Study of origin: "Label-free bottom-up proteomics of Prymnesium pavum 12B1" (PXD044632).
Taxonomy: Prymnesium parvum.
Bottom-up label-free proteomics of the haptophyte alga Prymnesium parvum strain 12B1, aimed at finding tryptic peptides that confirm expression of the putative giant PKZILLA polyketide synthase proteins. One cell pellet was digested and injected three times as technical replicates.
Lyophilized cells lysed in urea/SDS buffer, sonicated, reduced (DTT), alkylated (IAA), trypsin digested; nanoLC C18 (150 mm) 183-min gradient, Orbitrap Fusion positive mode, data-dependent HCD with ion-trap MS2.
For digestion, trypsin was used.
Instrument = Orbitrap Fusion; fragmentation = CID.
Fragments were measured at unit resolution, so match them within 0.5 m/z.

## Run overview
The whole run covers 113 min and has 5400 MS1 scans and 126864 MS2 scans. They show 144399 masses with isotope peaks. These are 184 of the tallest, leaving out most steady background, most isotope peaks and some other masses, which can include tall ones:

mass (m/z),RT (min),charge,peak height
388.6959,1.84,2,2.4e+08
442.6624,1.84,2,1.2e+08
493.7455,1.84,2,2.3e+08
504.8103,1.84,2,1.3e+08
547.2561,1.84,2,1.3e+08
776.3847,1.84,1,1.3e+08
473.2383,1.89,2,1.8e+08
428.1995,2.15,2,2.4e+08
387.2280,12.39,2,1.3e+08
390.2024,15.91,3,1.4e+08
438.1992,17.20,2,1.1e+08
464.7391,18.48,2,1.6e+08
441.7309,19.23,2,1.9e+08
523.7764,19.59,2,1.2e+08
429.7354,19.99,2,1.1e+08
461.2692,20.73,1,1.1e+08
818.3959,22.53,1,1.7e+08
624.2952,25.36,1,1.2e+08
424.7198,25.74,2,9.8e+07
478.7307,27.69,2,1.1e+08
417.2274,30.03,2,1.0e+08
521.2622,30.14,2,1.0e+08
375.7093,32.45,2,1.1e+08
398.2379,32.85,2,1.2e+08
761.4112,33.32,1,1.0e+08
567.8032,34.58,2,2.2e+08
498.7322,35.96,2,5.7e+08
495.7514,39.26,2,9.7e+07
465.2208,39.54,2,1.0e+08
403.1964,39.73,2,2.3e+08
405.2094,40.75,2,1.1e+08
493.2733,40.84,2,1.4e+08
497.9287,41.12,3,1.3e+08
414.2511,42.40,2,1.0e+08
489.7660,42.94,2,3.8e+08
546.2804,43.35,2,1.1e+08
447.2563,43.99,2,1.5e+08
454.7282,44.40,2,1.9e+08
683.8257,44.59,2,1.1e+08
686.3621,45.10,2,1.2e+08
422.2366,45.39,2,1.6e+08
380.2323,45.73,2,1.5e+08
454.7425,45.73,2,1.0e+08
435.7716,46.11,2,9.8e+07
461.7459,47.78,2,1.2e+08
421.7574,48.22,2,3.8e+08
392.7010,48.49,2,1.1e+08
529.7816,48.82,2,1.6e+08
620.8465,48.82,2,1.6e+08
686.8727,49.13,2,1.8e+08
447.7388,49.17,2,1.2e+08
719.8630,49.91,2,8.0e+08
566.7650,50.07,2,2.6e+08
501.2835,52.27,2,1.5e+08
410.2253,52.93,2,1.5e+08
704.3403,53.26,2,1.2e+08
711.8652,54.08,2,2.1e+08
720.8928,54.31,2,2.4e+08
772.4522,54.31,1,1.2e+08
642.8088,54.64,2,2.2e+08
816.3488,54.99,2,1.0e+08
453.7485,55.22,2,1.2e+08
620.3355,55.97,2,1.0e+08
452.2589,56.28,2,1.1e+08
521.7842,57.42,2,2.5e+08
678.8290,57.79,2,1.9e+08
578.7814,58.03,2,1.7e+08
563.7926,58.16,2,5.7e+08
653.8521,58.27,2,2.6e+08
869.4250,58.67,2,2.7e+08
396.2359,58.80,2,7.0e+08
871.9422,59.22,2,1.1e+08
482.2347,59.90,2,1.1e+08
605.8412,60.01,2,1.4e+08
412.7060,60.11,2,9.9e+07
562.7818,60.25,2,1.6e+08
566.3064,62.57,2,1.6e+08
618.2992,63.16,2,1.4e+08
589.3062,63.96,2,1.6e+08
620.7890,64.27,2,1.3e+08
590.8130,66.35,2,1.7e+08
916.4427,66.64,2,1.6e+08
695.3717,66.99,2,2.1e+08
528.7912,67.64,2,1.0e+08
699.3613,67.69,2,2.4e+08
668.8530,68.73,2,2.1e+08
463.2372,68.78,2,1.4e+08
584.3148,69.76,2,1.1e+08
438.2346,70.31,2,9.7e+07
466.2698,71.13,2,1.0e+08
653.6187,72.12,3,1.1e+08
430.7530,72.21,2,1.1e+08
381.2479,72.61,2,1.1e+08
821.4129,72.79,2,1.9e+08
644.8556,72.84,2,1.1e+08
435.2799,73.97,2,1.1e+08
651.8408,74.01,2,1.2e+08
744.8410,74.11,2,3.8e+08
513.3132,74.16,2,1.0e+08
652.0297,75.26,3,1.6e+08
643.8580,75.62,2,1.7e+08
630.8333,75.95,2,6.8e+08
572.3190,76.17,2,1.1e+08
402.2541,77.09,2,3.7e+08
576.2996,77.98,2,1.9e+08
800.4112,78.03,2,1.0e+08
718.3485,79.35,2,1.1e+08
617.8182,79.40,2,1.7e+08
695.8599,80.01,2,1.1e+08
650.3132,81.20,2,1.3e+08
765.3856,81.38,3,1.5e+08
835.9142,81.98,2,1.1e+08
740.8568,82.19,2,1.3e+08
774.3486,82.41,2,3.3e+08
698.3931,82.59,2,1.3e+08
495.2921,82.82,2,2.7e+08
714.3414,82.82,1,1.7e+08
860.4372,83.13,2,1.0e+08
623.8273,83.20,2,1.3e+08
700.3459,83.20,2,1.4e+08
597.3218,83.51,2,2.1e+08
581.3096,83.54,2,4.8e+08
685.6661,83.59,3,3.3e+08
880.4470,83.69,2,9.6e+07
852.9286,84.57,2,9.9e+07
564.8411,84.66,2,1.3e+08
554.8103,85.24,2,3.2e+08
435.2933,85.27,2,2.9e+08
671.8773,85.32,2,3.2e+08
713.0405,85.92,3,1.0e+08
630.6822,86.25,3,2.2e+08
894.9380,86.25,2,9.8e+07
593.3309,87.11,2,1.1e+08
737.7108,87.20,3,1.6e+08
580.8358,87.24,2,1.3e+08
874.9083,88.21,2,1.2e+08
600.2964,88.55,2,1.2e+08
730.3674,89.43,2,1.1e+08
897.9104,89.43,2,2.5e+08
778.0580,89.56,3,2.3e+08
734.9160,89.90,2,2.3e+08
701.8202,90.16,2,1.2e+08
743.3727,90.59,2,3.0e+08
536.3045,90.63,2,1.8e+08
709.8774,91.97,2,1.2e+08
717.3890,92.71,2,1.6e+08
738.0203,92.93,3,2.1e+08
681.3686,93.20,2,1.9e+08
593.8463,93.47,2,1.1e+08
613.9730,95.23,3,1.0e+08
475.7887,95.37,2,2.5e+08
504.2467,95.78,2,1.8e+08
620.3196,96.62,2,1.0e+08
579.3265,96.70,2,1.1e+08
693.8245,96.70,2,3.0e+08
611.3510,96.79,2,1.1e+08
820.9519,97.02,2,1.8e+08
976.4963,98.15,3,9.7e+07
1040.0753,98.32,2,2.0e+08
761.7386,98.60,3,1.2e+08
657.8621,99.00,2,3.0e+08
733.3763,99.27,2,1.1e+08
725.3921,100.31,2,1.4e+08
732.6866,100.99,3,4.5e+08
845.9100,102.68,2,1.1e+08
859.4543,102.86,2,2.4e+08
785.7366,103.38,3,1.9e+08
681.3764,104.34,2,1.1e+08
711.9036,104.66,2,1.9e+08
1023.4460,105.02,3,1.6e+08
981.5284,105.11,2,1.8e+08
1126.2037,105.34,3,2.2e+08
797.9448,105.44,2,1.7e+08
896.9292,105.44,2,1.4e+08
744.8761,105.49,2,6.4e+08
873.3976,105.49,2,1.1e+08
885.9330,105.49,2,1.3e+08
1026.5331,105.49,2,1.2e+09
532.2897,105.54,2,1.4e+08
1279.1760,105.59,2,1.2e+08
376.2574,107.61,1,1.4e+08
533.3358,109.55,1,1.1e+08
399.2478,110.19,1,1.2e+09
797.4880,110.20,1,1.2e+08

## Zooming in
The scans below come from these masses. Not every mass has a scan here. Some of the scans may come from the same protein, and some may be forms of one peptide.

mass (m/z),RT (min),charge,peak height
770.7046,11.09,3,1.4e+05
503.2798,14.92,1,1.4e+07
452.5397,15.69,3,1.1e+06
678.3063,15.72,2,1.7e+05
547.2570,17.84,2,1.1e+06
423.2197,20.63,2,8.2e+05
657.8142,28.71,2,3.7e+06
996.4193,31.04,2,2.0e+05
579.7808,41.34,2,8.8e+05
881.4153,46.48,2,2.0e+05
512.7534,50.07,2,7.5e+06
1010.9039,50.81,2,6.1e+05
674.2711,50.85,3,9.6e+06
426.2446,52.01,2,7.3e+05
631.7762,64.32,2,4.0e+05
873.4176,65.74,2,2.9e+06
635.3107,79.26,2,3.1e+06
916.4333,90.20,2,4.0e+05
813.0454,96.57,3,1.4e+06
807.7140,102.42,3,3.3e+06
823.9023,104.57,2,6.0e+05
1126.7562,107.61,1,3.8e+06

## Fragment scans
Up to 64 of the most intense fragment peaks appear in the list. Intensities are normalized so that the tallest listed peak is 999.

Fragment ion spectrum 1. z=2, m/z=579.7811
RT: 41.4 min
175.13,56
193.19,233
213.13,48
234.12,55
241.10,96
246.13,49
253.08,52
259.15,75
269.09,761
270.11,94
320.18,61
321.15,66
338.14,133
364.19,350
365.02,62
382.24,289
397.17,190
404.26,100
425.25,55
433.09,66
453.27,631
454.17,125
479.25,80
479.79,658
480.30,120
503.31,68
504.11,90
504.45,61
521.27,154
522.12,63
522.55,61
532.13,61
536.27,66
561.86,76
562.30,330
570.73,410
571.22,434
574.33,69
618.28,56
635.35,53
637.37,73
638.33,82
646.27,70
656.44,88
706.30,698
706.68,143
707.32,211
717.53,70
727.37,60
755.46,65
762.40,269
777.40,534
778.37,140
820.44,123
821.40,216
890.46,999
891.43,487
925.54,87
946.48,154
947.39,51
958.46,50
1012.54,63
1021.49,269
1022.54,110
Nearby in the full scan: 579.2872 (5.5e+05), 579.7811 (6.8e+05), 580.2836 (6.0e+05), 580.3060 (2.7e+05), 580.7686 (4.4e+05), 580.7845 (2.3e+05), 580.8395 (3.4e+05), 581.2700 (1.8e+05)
Peaks accounted for: y8 (890.46), b2 (269.09), y6 (706.30), b4 (453.27), y7 (777.40), y8 M+1 (891.43), parent-H2O++ (571.22), b3-H2O (364.19), b3 (382.24), b7 (762.40), y9 (1021.49), y3 (397.17), y7 M+1 (778.37), b4 M+1 (454.17), y9 M+1 (1022.54), a2 (241.10), b8 (925.54), b9 (1012.54), b3-H2O M+1 (365.02), a4 (425.25), y2 (234.12)
Possible sequences:
1. HMLAPPDYSK (confident)
Protein: Choline/carnitine acyltransferase domain-containing protein (AB1Y20_020186, A0AB34JXE7)

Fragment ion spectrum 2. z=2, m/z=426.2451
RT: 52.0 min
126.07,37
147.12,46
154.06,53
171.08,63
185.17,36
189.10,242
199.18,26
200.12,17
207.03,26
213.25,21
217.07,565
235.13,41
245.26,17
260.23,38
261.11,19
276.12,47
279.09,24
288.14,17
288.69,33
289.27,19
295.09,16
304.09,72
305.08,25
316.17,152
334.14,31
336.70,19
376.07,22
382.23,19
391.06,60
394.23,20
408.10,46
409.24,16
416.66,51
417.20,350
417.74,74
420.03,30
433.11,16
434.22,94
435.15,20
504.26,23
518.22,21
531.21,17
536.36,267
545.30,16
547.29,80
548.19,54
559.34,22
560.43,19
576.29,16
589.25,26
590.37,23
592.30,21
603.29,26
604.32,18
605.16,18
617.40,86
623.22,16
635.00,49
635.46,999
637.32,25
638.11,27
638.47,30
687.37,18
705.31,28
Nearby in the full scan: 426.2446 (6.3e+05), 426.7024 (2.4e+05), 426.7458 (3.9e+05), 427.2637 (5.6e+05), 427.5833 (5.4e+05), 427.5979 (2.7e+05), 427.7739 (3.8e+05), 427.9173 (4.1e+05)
Peaks accounted for: y5 (635.46), b2 (217.07), parent-H2O++ (417.20), y4 (536.36), a2 (189.10), b3 (316.17), y5-H2O (617.40), y1 (147.12), y2 (260.23), b6 (705.31), b2-H2O (199.18), b5 (592.30)
Possible sequences:
1. SEVIYLK (probable)
Protein: cAMP-dependent protein kinase (AB1Y20_013958, A0AB34IF42)

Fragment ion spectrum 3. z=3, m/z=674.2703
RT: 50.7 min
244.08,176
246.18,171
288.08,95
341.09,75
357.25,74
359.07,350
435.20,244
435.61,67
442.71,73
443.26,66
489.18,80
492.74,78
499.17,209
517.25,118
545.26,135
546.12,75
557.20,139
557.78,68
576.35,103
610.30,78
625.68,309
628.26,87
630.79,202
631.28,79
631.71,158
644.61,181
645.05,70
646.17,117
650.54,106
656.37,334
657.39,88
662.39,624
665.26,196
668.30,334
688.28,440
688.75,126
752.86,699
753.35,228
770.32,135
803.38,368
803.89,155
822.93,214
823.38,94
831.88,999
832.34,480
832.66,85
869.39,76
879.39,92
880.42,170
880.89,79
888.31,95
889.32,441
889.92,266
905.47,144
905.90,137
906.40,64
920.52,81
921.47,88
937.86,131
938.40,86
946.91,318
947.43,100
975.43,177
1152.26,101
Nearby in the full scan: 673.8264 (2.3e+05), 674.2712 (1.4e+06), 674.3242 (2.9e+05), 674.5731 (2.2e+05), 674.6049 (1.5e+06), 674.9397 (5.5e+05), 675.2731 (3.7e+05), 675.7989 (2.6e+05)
Peaks accounted for: y15++ (831.88), y13++ (752.86), y16++ (889.32), y12++ (688.28), y14++ (803.38), b4 (359.07), parent-H2O+++ (668.30), y17++ (946.91), y8++ (435.20), b6-H2O (499.17), y11++ (630.79), y18++ (975.43), b3 (244.08), y2 (246.18), y10++ (557.20), y7 (770.32), b6 (517.25), b7 (646.17), y5 (576.35), b11 (1152.26), b17++ (888.31), b17-H2O++ (879.39), b7-H2O (628.26), y4 (489.18), y9++ (492.74), y8 (869.39), b4-H2O (341.09)
Possible sequences:
1. AGDDGTEDFEDVGHSNEAR (confident)
Protein: Cytochrome b5 heme-binding domain-containing protein (AB1Y20_009798, A0AB34K5K5)

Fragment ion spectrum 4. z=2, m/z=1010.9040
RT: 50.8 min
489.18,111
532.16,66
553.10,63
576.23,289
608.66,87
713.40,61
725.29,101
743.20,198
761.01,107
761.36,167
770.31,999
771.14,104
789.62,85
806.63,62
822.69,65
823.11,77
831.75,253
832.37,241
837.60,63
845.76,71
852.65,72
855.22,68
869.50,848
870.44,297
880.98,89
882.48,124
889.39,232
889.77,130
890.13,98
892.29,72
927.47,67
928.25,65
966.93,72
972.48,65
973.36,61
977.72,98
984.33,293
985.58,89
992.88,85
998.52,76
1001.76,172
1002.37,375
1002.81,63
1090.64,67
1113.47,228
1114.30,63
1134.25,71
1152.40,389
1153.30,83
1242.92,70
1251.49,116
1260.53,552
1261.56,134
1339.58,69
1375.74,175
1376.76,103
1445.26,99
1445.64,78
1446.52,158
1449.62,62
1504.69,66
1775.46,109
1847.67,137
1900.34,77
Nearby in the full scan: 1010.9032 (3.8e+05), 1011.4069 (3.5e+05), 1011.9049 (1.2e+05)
The same neutral mass as scan 3, at another charge and at about the same time. The peaks in common include that scan's b11, y4, y5, y7, y8, y15++ and y16++.
Peaks accounted for: y7 (770.31), y8 (869.50), y11 (1260.53), b11 (1152.40), y8 M+1 (870.44), y9 (984.33), y5 (576.23), y15++ (831.75), y16++ (889.39), y10 (1113.47), b8-H2O (743.20), y12 (1375.74), parent-H2O++ (1001.76), b8 (761.36), y11 M+1 (1261.56), b12 (1251.49), y4 (489.18), b17 (1775.46), y7 M+1 (771.14), y12 M+1 (1376.76), b11 M+1 (1153.30), b14 (1445.64), b11-H2O (1134.25), y13 (1504.69), y10 M+1 (1114.30), y6 (713.40)
Possible sequences:
1. AGDDGTEDFEDVGHSNEAR (confident)
Protein: Cytochrome b5 heme-binding domain-containing protein (AB1Y20_009798, A0AB34K5K5)

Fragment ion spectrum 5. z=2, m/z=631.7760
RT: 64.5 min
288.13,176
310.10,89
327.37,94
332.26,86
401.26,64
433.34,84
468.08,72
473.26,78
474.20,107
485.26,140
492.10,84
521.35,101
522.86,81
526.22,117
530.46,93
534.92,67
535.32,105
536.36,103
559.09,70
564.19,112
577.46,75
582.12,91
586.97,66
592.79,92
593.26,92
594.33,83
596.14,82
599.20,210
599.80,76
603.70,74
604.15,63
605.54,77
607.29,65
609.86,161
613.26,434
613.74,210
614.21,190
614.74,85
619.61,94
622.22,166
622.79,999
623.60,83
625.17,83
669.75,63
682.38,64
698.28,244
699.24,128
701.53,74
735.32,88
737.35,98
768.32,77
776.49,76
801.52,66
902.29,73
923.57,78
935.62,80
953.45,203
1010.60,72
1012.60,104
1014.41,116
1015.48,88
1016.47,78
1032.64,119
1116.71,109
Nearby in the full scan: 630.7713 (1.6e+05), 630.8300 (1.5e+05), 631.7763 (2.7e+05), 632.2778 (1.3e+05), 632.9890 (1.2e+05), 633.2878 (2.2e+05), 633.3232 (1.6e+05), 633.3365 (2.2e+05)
Peaks accounted for: none
Possible sequences: not identified

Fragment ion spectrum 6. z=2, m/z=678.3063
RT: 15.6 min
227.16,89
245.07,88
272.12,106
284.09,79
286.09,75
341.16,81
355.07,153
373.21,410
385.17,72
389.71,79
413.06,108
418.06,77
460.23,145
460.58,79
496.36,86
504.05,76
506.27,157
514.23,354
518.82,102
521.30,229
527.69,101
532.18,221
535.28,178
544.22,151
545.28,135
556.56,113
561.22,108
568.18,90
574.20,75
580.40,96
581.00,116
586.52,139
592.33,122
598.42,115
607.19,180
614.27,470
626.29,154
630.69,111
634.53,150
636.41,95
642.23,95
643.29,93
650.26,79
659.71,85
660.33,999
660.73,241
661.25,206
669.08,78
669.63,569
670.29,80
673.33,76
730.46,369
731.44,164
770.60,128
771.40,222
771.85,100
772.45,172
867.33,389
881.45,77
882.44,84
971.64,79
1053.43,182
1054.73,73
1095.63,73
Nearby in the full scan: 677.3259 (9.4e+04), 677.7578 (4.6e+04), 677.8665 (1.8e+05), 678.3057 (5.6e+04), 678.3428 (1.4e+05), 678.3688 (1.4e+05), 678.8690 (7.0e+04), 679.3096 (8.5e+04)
Peaks accounted for: parent-H2O++ (669.63), y7 (867.33), y6 (730.46), y9 or b10 (1053.43), y10++ (607.19), y6 M+1 (731.44), b6 (626.29), y4 (544.22), b4 (418.06), y5 (673.33)
Possible sequences:
1. AAC[+57.0215]DAHGEQLQR (confident)
Protein: Choline/carnitine acyltransferase domain-containing protein (AB1Y20_020186, A0AB34JXE7)

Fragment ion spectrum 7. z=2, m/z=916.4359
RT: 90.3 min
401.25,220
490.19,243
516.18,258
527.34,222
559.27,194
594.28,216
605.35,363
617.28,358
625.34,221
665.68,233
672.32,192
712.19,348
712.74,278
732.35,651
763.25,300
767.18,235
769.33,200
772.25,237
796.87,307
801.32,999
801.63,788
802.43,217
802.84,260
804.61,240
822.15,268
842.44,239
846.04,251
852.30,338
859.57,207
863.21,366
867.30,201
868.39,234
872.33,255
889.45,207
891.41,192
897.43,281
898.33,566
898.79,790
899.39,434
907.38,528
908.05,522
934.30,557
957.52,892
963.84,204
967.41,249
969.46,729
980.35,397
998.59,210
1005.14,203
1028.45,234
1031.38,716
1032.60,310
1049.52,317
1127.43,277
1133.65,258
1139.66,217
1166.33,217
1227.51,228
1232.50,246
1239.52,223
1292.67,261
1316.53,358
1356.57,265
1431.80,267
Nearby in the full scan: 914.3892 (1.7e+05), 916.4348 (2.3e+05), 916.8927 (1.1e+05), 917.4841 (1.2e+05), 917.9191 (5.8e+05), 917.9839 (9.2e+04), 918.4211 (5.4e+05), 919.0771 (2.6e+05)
Peaks accounted for: b10 (969.46), y6 (732.35), b9 (898.33), y8 (934.30), parent-H2O++ (907.38), y7 (863.21), y5 (617.28), b13 (1316.53), y4 (516.18), b8-H2O or y14++ (767.18), y3 (401.25), b7 (672.32)
Possible sequences:
1. VAEAETALLAMDTDPER (confident)
Protein: Major facilitator superfamily (MFS) profile domain-containing protein (AB1Y20_019942, A0AB34JXC0)

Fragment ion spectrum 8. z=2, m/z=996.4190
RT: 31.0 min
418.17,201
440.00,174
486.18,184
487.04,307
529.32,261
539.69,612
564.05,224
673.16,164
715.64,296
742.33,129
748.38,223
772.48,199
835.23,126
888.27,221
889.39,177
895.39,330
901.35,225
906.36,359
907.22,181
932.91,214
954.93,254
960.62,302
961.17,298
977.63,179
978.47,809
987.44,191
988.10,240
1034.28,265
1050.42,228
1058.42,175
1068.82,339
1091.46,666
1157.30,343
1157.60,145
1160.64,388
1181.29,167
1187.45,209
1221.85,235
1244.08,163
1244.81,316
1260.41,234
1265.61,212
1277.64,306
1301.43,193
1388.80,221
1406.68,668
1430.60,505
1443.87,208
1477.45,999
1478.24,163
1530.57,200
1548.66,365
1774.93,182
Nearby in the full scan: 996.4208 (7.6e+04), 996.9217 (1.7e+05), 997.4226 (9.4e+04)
Peaks accounted for: y17 (1477.45), y16 (1406.68), y13 (1091.46), b17 (1430.60), y18 (1548.66), y10 (906.36), b14 (1157.30), y15 (1277.64), y12 (1034.28), b10 (901.35), y8 (748.38), y4 (418.17), y18-H2O (1530.57), b9 (772.48), b16 (1301.43), parent-H2O++ (987.44), b21 (1774.93), y10 M+1 (907.22), y11 (977.63), a13 (1058.42), y7-H2O (673.16), y9 (835.23)
Possible sequences:
1. GEGAEAAEGEGGAASGESGEAAK (confident)
Protein: FHA domain-containing protein (AB1Y20_006479, A0AB34IXV0)

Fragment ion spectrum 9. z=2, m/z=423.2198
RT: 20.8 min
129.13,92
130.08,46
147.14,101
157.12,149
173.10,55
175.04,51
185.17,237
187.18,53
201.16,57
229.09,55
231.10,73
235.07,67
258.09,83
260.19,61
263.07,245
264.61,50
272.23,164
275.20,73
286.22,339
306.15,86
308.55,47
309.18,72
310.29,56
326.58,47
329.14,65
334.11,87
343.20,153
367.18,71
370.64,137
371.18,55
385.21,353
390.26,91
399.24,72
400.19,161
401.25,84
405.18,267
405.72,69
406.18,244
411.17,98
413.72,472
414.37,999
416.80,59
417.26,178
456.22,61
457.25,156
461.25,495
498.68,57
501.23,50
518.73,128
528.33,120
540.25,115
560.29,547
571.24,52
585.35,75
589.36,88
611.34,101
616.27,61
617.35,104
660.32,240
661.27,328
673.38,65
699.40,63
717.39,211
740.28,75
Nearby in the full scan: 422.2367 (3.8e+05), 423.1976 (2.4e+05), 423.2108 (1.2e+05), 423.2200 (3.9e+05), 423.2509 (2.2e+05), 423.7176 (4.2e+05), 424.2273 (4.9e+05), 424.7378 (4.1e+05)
Peaks accounted for: parent-H2O++ (414.37), y5 (560.29), y4 (461.25), b4 (385.21), b3 (286.22), y1 (147.14), y1-H2O (129.13), y3 (390.26), a3 or y2-NH3 (258.09), y4++ (231.10), y2 (275.20), b4-H2O (367.18), y6 (673.38), b7 (699.40), b5 (456.22), b2 (173.10), b6 (571.24)
Possible sequences:
1. DGLVADQK (confident)
Protein: Choline/carnitine acyltransferase domain-containing protein (AB1Y20_020186, A0AB34JXE7)

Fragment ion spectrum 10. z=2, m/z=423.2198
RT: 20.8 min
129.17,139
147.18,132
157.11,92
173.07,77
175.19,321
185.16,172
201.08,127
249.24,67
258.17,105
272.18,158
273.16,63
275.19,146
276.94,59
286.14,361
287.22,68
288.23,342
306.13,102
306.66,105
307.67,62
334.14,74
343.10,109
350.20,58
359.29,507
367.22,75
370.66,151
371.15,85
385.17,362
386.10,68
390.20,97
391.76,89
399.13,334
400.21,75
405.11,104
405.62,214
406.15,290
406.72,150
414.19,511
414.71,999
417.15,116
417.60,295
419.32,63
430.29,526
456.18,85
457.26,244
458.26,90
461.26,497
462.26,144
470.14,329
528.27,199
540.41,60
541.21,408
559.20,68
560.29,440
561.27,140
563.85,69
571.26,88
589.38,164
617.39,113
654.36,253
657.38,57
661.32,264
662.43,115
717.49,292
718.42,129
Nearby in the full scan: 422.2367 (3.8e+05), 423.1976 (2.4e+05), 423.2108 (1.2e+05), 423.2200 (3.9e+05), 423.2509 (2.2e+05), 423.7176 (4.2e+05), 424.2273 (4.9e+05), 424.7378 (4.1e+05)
The same precursor as scan 9 and at about the same time. Shared peaks include scan 9's b4, b5, b6, y1, y2, y3, y4 and y5.
Peaks accounted for: parent-H2O++ (414.19), y4 (461.26), y5 (560.29), b4 (385.17), b3 (286.14), y2 (275.19), y4 M+1 (462.26), y5 M+1 (561.27), y1-H2O (129.17), y1 (147.18), a3 or y2-NH3 (258.17), y3 (390.20), b6 (571.26), b5 (456.18), b2 (173.07), b4-H2O (367.22), b4 M+1 (386.10)
Possible sequences:
1. DGLVADQK (confident)
Protein: Choline/carnitine acyltransferase domain-containing protein (AB1Y20_020186, A0AB34JXE7)

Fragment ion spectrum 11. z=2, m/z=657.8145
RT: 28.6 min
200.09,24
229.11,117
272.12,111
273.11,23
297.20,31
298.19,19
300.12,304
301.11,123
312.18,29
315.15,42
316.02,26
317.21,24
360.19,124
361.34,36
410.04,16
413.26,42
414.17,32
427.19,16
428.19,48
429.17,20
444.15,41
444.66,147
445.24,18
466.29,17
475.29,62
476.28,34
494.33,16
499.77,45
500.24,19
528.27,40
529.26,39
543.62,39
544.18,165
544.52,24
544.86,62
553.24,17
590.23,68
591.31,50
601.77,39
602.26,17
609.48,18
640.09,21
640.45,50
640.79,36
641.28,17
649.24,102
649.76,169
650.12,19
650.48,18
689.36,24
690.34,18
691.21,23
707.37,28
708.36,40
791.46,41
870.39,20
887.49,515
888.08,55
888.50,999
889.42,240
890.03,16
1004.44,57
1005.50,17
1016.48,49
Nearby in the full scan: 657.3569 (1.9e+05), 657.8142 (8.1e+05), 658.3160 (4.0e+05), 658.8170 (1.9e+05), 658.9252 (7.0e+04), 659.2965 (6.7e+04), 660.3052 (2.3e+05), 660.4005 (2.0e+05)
Peaks accounted for: y8 (887.49), b3 (300.12), parent-NH3++ (649.76), y10++ (544.18), y8++ (444.66), y3 (360.19), b2 (229.11), a3 (272.12), y5 (590.23), y4 (475.29), b4 (428.19), b7-NH3 (708.36), y3 M+1 (361.34), b7-H2O (707.37), y6 (689.36)
Possible sequences:
1. [+42.0106]-ADAQPTVDDKGR (confident)
Protein: Cytochrome b5 heme-binding domain-containing protein (AB1Y20_009798, A0AB34K5K5)

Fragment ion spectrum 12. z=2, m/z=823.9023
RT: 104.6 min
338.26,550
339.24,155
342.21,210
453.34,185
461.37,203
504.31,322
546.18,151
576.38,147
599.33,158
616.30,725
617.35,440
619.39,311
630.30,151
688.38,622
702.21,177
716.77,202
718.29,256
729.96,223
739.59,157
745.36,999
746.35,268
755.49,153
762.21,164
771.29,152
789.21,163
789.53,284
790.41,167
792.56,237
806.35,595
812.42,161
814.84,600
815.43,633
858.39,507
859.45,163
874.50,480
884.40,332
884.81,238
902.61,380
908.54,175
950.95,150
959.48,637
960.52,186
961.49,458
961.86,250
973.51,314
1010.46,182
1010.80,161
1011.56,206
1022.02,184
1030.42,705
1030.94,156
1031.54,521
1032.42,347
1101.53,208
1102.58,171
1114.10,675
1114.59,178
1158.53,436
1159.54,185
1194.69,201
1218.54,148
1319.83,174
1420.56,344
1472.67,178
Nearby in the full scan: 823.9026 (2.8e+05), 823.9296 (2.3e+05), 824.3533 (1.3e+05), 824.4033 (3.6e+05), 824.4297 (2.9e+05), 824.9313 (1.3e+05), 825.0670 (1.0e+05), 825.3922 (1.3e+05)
Peaks accounted for: y5 (745.36), y4 (616.30), y8 (1030.42), y7 (959.48), b7 (688.38), parent-H2O++ (814.84), y2 (338.26), y6 (858.39), y10 (1158.53), b9 (902.61), y12 (1420.56), b8 (789.53), y5 M+1 (746.35), b3 (342.21), y9 (1101.53), a4 (461.37), b11 (1194.69), y7 M+1 (960.52), y10 M+1 (1159.54), y3 (453.34), b13 (1472.67), y9 M+1 (1102.58), b8 M+1 (790.41), y6 M+1 (859.45), b6-H2O (599.33), b5 (546.18)
Possible sequences:
1. LIDFGAATLEYDYR (confident)
Protein: Protein kinase domain-containing protein (AB1Y20_017668, A0AB34JP28)

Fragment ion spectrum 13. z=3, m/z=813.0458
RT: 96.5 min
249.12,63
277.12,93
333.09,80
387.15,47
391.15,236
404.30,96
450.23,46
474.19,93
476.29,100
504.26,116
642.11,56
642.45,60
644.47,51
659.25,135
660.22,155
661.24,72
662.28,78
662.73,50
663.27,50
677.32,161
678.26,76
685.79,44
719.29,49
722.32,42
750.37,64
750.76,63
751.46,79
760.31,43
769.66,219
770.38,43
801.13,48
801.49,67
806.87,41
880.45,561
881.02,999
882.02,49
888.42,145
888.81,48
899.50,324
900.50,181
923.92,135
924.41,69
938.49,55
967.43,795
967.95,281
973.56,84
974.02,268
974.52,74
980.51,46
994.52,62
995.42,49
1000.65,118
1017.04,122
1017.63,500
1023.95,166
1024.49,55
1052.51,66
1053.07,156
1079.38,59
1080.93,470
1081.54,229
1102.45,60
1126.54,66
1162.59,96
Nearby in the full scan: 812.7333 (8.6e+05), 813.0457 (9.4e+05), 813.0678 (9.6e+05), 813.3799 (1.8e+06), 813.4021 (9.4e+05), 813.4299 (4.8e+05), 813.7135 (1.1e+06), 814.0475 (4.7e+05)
Peaks accounted for: y17++ (967.43), y19++ (1080.93), b3 (391.15), y18++ (1023.95), b11++ (660.22), y15++ (888.42), y16++ (923.92), b4 (504.26), a4 (476.29), y20++ (1162.59), b2 (277.12), b6 (662.28), y13++ (750.37), a2 (249.12), b8 (938.49), y12++ (685.79), y6-H2O (760.31), y14++ (806.87)
Possible sequences:
1. IYNISAYLEDHPGGEEVLM[+15.9949]DR (confident)
Protein: Cytochrome b5 heme-binding domain-containing protein (AB1Y20_009798, A0AB34K5K5)

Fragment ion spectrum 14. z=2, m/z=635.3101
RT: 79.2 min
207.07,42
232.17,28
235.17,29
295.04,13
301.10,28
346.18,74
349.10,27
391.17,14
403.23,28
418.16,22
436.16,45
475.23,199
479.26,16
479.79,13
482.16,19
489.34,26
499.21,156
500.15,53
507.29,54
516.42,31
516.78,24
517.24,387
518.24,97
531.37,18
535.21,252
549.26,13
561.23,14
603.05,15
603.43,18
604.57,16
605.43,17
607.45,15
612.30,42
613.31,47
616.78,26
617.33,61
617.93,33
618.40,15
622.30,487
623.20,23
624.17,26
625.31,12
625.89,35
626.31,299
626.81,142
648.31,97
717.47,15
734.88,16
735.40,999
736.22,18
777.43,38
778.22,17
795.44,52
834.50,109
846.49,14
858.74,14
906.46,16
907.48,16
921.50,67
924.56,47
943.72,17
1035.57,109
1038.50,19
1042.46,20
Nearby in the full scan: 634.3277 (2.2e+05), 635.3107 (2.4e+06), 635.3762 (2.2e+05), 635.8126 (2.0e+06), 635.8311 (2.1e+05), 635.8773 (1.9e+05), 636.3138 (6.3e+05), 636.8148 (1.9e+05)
Peaks accounted for: y6 (735.40), y5 (622.30), b5-H2O (517.24), parent-H2O++ (626.31), b5 (535.21), y4 (475.23), y7 (834.50), y9 (1035.57), b6 (648.31), y3 (346.18), y8 (921.50), a5 (507.29), b7 (795.44), b8 (924.56), b4 (436.16), a2 (207.07), b7-H2O (777.43), b2 (235.17), y2 (232.17), b3 (349.10), y5 M+1 (623.20), b4-H2O (418.16), y6 M+1 (736.22)
Possible sequences:
1. SFNSVIFENGR (confident)
Protein: Choline/carnitine acyltransferase domain-containing protein (AB1Y20_020186, A0AB34JXE7)

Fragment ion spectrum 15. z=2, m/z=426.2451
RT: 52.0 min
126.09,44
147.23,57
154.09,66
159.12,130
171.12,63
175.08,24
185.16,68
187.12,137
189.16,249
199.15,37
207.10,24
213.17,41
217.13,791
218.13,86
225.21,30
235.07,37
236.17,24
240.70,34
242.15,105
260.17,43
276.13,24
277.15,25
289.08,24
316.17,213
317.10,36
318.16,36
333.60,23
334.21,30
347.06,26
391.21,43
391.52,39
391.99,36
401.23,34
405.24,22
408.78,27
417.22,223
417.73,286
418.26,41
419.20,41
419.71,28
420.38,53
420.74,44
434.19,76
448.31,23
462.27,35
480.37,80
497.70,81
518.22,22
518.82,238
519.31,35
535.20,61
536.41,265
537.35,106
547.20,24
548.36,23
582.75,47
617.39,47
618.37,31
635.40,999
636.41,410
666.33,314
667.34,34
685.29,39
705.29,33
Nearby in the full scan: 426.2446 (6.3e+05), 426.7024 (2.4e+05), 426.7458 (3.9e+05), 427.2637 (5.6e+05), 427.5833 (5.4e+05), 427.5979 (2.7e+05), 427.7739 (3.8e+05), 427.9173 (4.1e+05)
Same precursor as scan 2 and at about the same time. Recurring here: scan 2's b2, b3, y1, y2, y4 and y5.
Peaks accounted for: y5 (635.40), b2 (217.13), y5 M+1 (636.41), y4 (536.41), a2 (189.16), parent-H2O++ (417.22), b3 (316.17), y4 M+1 (537.35), y2-H2O (242.15), y1 (147.23), y2 (260.17), b2-H2O (199.15), y4-NH3 (519.31)
Possible sequences:
1. SEVIYLK (probable)
Protein: cAMP-dependent protein kinase (AB1Y20_013958, A0AB34IF42)

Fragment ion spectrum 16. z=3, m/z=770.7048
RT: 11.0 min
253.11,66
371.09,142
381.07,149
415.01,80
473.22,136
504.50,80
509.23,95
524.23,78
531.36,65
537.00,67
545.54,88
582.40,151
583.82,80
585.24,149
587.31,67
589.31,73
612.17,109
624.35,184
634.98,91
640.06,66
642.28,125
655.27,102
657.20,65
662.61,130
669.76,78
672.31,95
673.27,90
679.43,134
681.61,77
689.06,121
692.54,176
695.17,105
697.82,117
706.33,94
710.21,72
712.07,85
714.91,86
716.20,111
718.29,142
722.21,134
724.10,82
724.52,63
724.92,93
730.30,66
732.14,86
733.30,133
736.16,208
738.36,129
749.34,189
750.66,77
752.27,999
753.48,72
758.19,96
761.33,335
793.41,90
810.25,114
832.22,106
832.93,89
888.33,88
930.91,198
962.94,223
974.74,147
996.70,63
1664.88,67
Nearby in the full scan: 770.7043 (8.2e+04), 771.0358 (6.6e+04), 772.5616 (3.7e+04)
Peaks accounted for: none
Possible sequences: no confident match

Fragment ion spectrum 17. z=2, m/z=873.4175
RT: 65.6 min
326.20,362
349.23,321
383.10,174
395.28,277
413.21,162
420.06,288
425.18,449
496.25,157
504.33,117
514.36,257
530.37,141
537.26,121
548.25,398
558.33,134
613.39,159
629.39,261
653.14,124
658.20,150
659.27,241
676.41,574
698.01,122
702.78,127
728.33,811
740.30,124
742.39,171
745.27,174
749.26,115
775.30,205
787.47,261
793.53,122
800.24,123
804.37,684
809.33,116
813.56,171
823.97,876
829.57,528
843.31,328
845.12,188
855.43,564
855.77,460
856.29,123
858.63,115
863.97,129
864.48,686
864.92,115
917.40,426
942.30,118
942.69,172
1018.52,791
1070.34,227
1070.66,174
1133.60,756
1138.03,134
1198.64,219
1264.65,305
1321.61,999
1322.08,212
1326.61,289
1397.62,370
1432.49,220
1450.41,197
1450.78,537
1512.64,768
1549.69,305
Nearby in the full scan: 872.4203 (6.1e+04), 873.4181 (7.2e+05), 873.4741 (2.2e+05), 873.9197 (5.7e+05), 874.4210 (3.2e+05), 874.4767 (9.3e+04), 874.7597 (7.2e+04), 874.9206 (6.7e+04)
Peaks accounted for: y12 (1321.61), y15++ (823.97), b7 (728.33), y9 (1018.52), b14 (1512.64), y10 (1133.60), parent-H2O++ (864.48), y7 (804.37), y6 (676.41), y13 (1450.78), b8 (829.57), b4 (425.18), y8 (917.40), y5 (548.25), b13 (1397.62), y3 (349.23), y11 (1264.65), y14 (1549.69), b12 (1326.61), y4 (420.06), y6-NH3 (659.27), b10 (1070.34), b11 (1198.64), y14++ (775.30), b9 (942.69), b6 (613.39)
Possible sequences:
1. VPVEGMDTLQQQADSK (confident)
Protein: Choline/carnitine acyltransferase domain-containing protein (AB1Y20_020186, A0AB34JXE7)

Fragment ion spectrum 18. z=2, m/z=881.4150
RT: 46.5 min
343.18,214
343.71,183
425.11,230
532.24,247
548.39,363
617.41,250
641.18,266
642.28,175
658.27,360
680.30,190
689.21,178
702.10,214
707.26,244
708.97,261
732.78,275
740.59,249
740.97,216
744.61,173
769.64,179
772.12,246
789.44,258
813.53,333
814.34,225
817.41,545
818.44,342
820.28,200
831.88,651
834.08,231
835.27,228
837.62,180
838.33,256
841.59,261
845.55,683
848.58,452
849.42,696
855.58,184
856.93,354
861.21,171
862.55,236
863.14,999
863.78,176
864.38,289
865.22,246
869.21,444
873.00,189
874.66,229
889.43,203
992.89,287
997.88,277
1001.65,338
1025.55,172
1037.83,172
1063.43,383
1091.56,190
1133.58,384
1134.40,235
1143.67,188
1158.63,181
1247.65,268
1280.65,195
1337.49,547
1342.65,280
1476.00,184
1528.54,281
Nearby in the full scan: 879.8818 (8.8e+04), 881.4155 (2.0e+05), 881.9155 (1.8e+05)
Against scan 17, this peptide measures about 15.99 Da heavier. Shared peaks include that scan's b4, y5 and y10. Moved by the same mass: scan 17's b8 to 845.55, b12 to 1342.65, b14 to 1528.54, y11 to 1280.65, y12 to 1337.49.
Peaks accounted for: b8 (845.55), y15++ (831.88), y12 (1337.49), y10 (1133.58), y5 (548.39), b14 (1528.54), b12 (1342.65), y10 M+1 (1134.40), b4 (425.11), y11 (1280.65)
Possible sequences:
1. VPVEGM[+15.9949]DTLQQQADSK (confident)
Protein: Choline/carnitine acyltransferase domain-containing protein (AB1Y20_020186, A0AB34JXE7)

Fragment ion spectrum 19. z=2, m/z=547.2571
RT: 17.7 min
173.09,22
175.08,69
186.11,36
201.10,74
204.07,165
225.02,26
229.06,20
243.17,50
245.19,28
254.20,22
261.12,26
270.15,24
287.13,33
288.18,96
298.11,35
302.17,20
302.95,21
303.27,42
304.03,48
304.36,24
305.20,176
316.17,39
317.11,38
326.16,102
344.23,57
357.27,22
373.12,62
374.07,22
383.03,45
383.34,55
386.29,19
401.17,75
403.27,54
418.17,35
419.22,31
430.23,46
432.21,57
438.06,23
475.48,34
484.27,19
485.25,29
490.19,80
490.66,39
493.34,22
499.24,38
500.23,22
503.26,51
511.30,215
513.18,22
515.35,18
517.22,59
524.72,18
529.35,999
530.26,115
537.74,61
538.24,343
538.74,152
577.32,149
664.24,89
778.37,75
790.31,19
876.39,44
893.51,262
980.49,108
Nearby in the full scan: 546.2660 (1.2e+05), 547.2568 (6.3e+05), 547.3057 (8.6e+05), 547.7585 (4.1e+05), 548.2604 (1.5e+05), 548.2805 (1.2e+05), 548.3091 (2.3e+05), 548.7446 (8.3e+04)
Peaks accounted for: parent-H2O++ (538.24), y8 (893.51), y5 (577.32), y9 (980.49), a3 (288.18), y6 (664.24), y4 (490.19), y7 (778.37), b2 (201.10), y1 (175.08), b5 (517.22), y3 (403.27), b4 (430.23), y8-NH3 (876.39), b3 (316.17), b5-H2O (499.24), b3-H2O (298.11), y2-NH3 (287.13), a2 (173.09), b8 (790.31)
Possible sequences:
1. ISDNSSSVER (confident)
Protein: Protein kinase domain-containing protein (AB1Y20_017668, A0AB34JP28)

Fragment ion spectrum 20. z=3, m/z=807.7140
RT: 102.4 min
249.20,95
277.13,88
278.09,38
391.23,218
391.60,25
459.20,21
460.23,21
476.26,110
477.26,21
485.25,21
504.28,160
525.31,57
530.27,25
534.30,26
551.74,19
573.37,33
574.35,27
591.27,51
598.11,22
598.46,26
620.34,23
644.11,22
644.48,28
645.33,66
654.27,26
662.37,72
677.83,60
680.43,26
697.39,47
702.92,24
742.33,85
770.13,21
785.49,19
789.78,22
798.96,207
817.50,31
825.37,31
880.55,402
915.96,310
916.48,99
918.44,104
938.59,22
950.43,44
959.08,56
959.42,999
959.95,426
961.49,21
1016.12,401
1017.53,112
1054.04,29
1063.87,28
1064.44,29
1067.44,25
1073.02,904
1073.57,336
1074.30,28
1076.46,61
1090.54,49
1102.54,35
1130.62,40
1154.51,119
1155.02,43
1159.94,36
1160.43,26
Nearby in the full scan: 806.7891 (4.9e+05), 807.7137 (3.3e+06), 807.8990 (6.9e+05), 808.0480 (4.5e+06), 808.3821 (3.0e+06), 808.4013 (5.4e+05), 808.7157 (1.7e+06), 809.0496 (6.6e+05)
Relative to scan 13, this peptide measures about 16.00 Da lighter. Shared peaks include scan 13's b2, b3, b4, b6 and b8. Moved by the same mass, divided by the ion's charge: scan 13's y13++ to 742.33, y14++ to 798.96, y15++ to 880.55, y16++ to 915.96, y17++ to 959.42.
Peaks accounted for: y17++ (959.42), y19++ (1073.02), y15++ (880.55), y18++ (1016.12), y16++ (915.96), b3 (391.23), y14++ (798.96), b4 (504.28), y20++ (1154.51), a4 (476.26), a2 (249.20), b2 (277.13), y13++ (742.33), b6 (662.37), b6-NH3 (645.33), b5 (591.27), y10 (1102.54), b5-H2O (573.37), b7 (825.37), y4 (534.30), b9 (1067.44), y11++ (620.34), b8 (938.59)
Possible sequences:
1. IYNISAYLEDHPGGEEVLMDR (confident)
Protein: Cytochrome b5 heme-binding domain-containing protein (AB1Y20_009798, A0AB34K5K5)

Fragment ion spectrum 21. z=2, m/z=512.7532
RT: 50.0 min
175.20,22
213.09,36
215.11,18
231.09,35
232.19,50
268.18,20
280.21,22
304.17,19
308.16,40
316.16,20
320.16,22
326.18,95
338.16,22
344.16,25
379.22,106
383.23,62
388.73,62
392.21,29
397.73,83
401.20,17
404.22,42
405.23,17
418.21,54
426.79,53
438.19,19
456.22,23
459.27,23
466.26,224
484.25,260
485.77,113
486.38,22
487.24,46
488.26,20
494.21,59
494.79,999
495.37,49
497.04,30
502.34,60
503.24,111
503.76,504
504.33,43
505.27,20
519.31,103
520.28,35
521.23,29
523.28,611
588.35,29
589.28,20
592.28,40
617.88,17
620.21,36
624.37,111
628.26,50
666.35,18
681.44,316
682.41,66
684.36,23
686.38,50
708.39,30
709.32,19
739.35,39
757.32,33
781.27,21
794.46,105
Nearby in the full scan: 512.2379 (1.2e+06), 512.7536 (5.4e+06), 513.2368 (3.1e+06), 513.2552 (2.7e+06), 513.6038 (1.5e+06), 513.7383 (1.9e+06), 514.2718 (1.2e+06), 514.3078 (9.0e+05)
Peaks accounted for: y5 (523.28), parent-H2O++ (503.76), y7 (681.44), b5-H2O (484.25), y4 (466.26), y6 (624.37), y3 (379.22), y8 (794.46), b3-H2O (326.18), y8++ (397.73), y7 M+1 (682.41), b4-H2O (383.23), b5 (502.34), b7-H2O (628.26), y2 (232.19), b2-H2O (213.09), b2 (231.09), b3 (344.16), y1 (175.20), a3 (316.16), b4 (401.20)
Possible sequences:
1. ETLGTGSFGR (confident)
Protein: cAMP-dependent protein kinase (AB1Y20_013958, A0AB34IF42)

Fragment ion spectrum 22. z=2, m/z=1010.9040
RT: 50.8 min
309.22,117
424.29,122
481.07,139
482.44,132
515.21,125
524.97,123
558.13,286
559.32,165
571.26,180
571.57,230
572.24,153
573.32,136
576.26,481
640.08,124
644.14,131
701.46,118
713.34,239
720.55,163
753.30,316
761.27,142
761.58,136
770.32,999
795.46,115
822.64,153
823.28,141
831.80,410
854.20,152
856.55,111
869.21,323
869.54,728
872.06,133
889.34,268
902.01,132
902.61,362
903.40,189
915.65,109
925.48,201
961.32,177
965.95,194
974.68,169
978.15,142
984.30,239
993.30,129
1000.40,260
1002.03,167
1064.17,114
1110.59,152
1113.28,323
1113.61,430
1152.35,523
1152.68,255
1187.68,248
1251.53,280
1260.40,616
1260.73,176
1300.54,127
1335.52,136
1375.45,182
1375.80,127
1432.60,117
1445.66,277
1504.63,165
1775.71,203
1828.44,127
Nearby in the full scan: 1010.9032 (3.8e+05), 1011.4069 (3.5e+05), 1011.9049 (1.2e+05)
The same precursor as scan 4 and at about the same time. Recurring here: scan 4's y8, y9, y10, y11, y12, y13, y15++ and y16++.
Peaks accounted for: y7 (770.32), y8 (869.54), y11 (1260.40), b11 (1152.35), y5 (576.26), y10 (1113.61), y15++ (831.80), y13++ or y7-NH3 (753.30), b12 (1251.53), b14 (1445.66), y16++ (889.34), y6 (713.34), y9 (984.30), b17 (1775.71), y12 (1375.45), parent-H2O++ (1002.03), y13 (1504.63), b8 (761.27)
Possible sequences:
1. AGDDGTEDFEDVGHSNEAR (confident)
Protein: Cytochrome b5 heme-binding domain-containing protein (AB1Y20_009798, A0AB34K5K5)

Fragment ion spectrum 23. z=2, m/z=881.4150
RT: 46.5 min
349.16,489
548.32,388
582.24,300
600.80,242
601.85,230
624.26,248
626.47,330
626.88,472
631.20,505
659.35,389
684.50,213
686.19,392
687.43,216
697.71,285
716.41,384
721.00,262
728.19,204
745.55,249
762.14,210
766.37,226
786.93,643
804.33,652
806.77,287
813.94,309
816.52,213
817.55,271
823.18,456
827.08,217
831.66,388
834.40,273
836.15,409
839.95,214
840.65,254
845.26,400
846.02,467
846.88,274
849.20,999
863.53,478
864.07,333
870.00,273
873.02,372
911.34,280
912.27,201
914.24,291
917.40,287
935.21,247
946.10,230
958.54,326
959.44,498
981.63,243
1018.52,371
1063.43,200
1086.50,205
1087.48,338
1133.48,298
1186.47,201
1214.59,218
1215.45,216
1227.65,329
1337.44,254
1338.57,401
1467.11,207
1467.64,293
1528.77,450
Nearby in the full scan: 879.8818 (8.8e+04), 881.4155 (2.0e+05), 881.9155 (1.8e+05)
The same precursor as scan 18 and at about the same time. Shared peaks include scan 18's b8, b14, y5, y10 and y12.
Peaks accounted for: y7 (804.33), y3 (349.16), b14 (1528.77), b8 (845.26), y5 (548.32), y9 (1018.52), b9 (958.54), y10 (1133.48), y8 (917.40), y12 (1337.44), b11 (1214.59), b10 (1086.50)
Possible sequences:
1. VPVEGM[+15.9949]DTLQQQADSK (confident)
Protein: Choline/carnitine acyltransferase domain-containing protein (AB1Y20_020186, A0AB34JXE7)

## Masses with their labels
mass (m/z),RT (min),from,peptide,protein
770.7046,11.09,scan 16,no label,-
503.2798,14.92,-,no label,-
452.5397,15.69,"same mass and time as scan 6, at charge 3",AAC[+57.0215]DAHGEQLQR,Choline/carnitine acyltransferase domain-containing protein (A0AB34JXE7)
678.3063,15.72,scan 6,AAC[+57.0215]DAHGEQLQR,Choline/carnitine acyltransferase domain-containing protein (A0AB34JXE7)
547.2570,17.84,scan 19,ISDNSSSVER,Protein kinase domain-containing protein (A0AB34JP28)
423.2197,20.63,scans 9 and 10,DGLVADQK,Choline/carnitine acyltransferase domain-containing protein (A0AB34JXE7)
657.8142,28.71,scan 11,[+42.0106]-ADAQPTVDDKGR,Cytochrome b5 heme-binding domain-containing protein (A0AB34K5K5)
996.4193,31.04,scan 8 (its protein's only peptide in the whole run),GEGAEAAEGEGGAASGESGEAAK,FHA domain-containing protein (A0AB34IXV0) (rests on one peptide)
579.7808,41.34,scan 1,HMLAPPDYSK,Choline/carnitine acyltransferase domain-containing protein (A0AB34JXE7)
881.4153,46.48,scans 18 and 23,VPVEGM[+15.9949]DTLQQQADSK,Choline/carnitine acyltransferase domain-containing protein (A0AB34JXE7)
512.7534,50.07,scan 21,ETLGTGSFGR,cAMP-dependent protein kinase (A0AB34IF42)
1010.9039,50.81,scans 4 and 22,AGDDGTEDFEDVGHSNEAR,Cytochrome b5 heme-binding domain-containing protein (A0AB34K5K5)
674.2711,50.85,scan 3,AGDDGTEDFEDVGHSNEAR,Cytochrome b5 heme-binding domain-containing protein (A0AB34K5K5)
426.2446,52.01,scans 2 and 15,SEVIYLK,cAMP-dependent protein kinase (A0AB34IF42)
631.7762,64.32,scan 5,no label,-
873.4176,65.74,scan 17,VPVEGMDTLQQQADSK,Choline/carnitine acyltransferase domain-containing protein (A0AB34JXE7)
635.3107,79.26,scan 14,SFNSVIFENGR,Choline/carnitine acyltransferase domain-containing protein (A0AB34JXE7)
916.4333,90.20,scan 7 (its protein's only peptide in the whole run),VAEAETALLAMDTDPER,Major facilitator superfamily (MFS) profile domain-containing protein (A0AB34JXC0) (rests on one peptide)
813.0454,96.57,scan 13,IYNISAYLEDHPGGEEVLM[+15.9949]DR,Cytochrome b5 heme-binding domain-containing protein (A0AB34K5K5)
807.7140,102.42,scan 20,IYNISAYLEDHPGGEEVLMDR,Cytochrome b5 heme-binding domain-containing protein (A0AB34K5K5)
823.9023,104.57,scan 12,LIDFGAATLEYDYR,Protein kinase domain-containing protein (A0AB34JP28)
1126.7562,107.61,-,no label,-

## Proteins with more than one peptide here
- Scans 1, 6, 9, 10, 14, 17, 18 and 23: 5 peptides of Choline/carnitine acyltransferase domain-containing protein (AB1Y20_020186, A0AB34JXE7). These scans cover residues 159-174, 300-310, 338-355 and 481-492 of its 614 residues.
- Scans 2, 15 and 21: 2 peptides of cAMP-dependent protein kinase (AB1Y20_013958, A0AB34IF42). These scans cover residues 18-27 and 48-54 of its 323 residues.
- Scans 3, 4, 11, 13, 20 and 22: 3 peptides of Cytochrome b5 heme-binding domain-containing protein (AB1Y20_009798, A0AB34K5K5). These scans cover residues 2-13 and 38-77 of its 132 residues.
- Scans 12 and 19: 2 peptides of Protein kinase domain-containing protein (AB1Y20_017668, A0AB34JP28). These scans cover residues 58-67 and 368-381 of its 668 residues.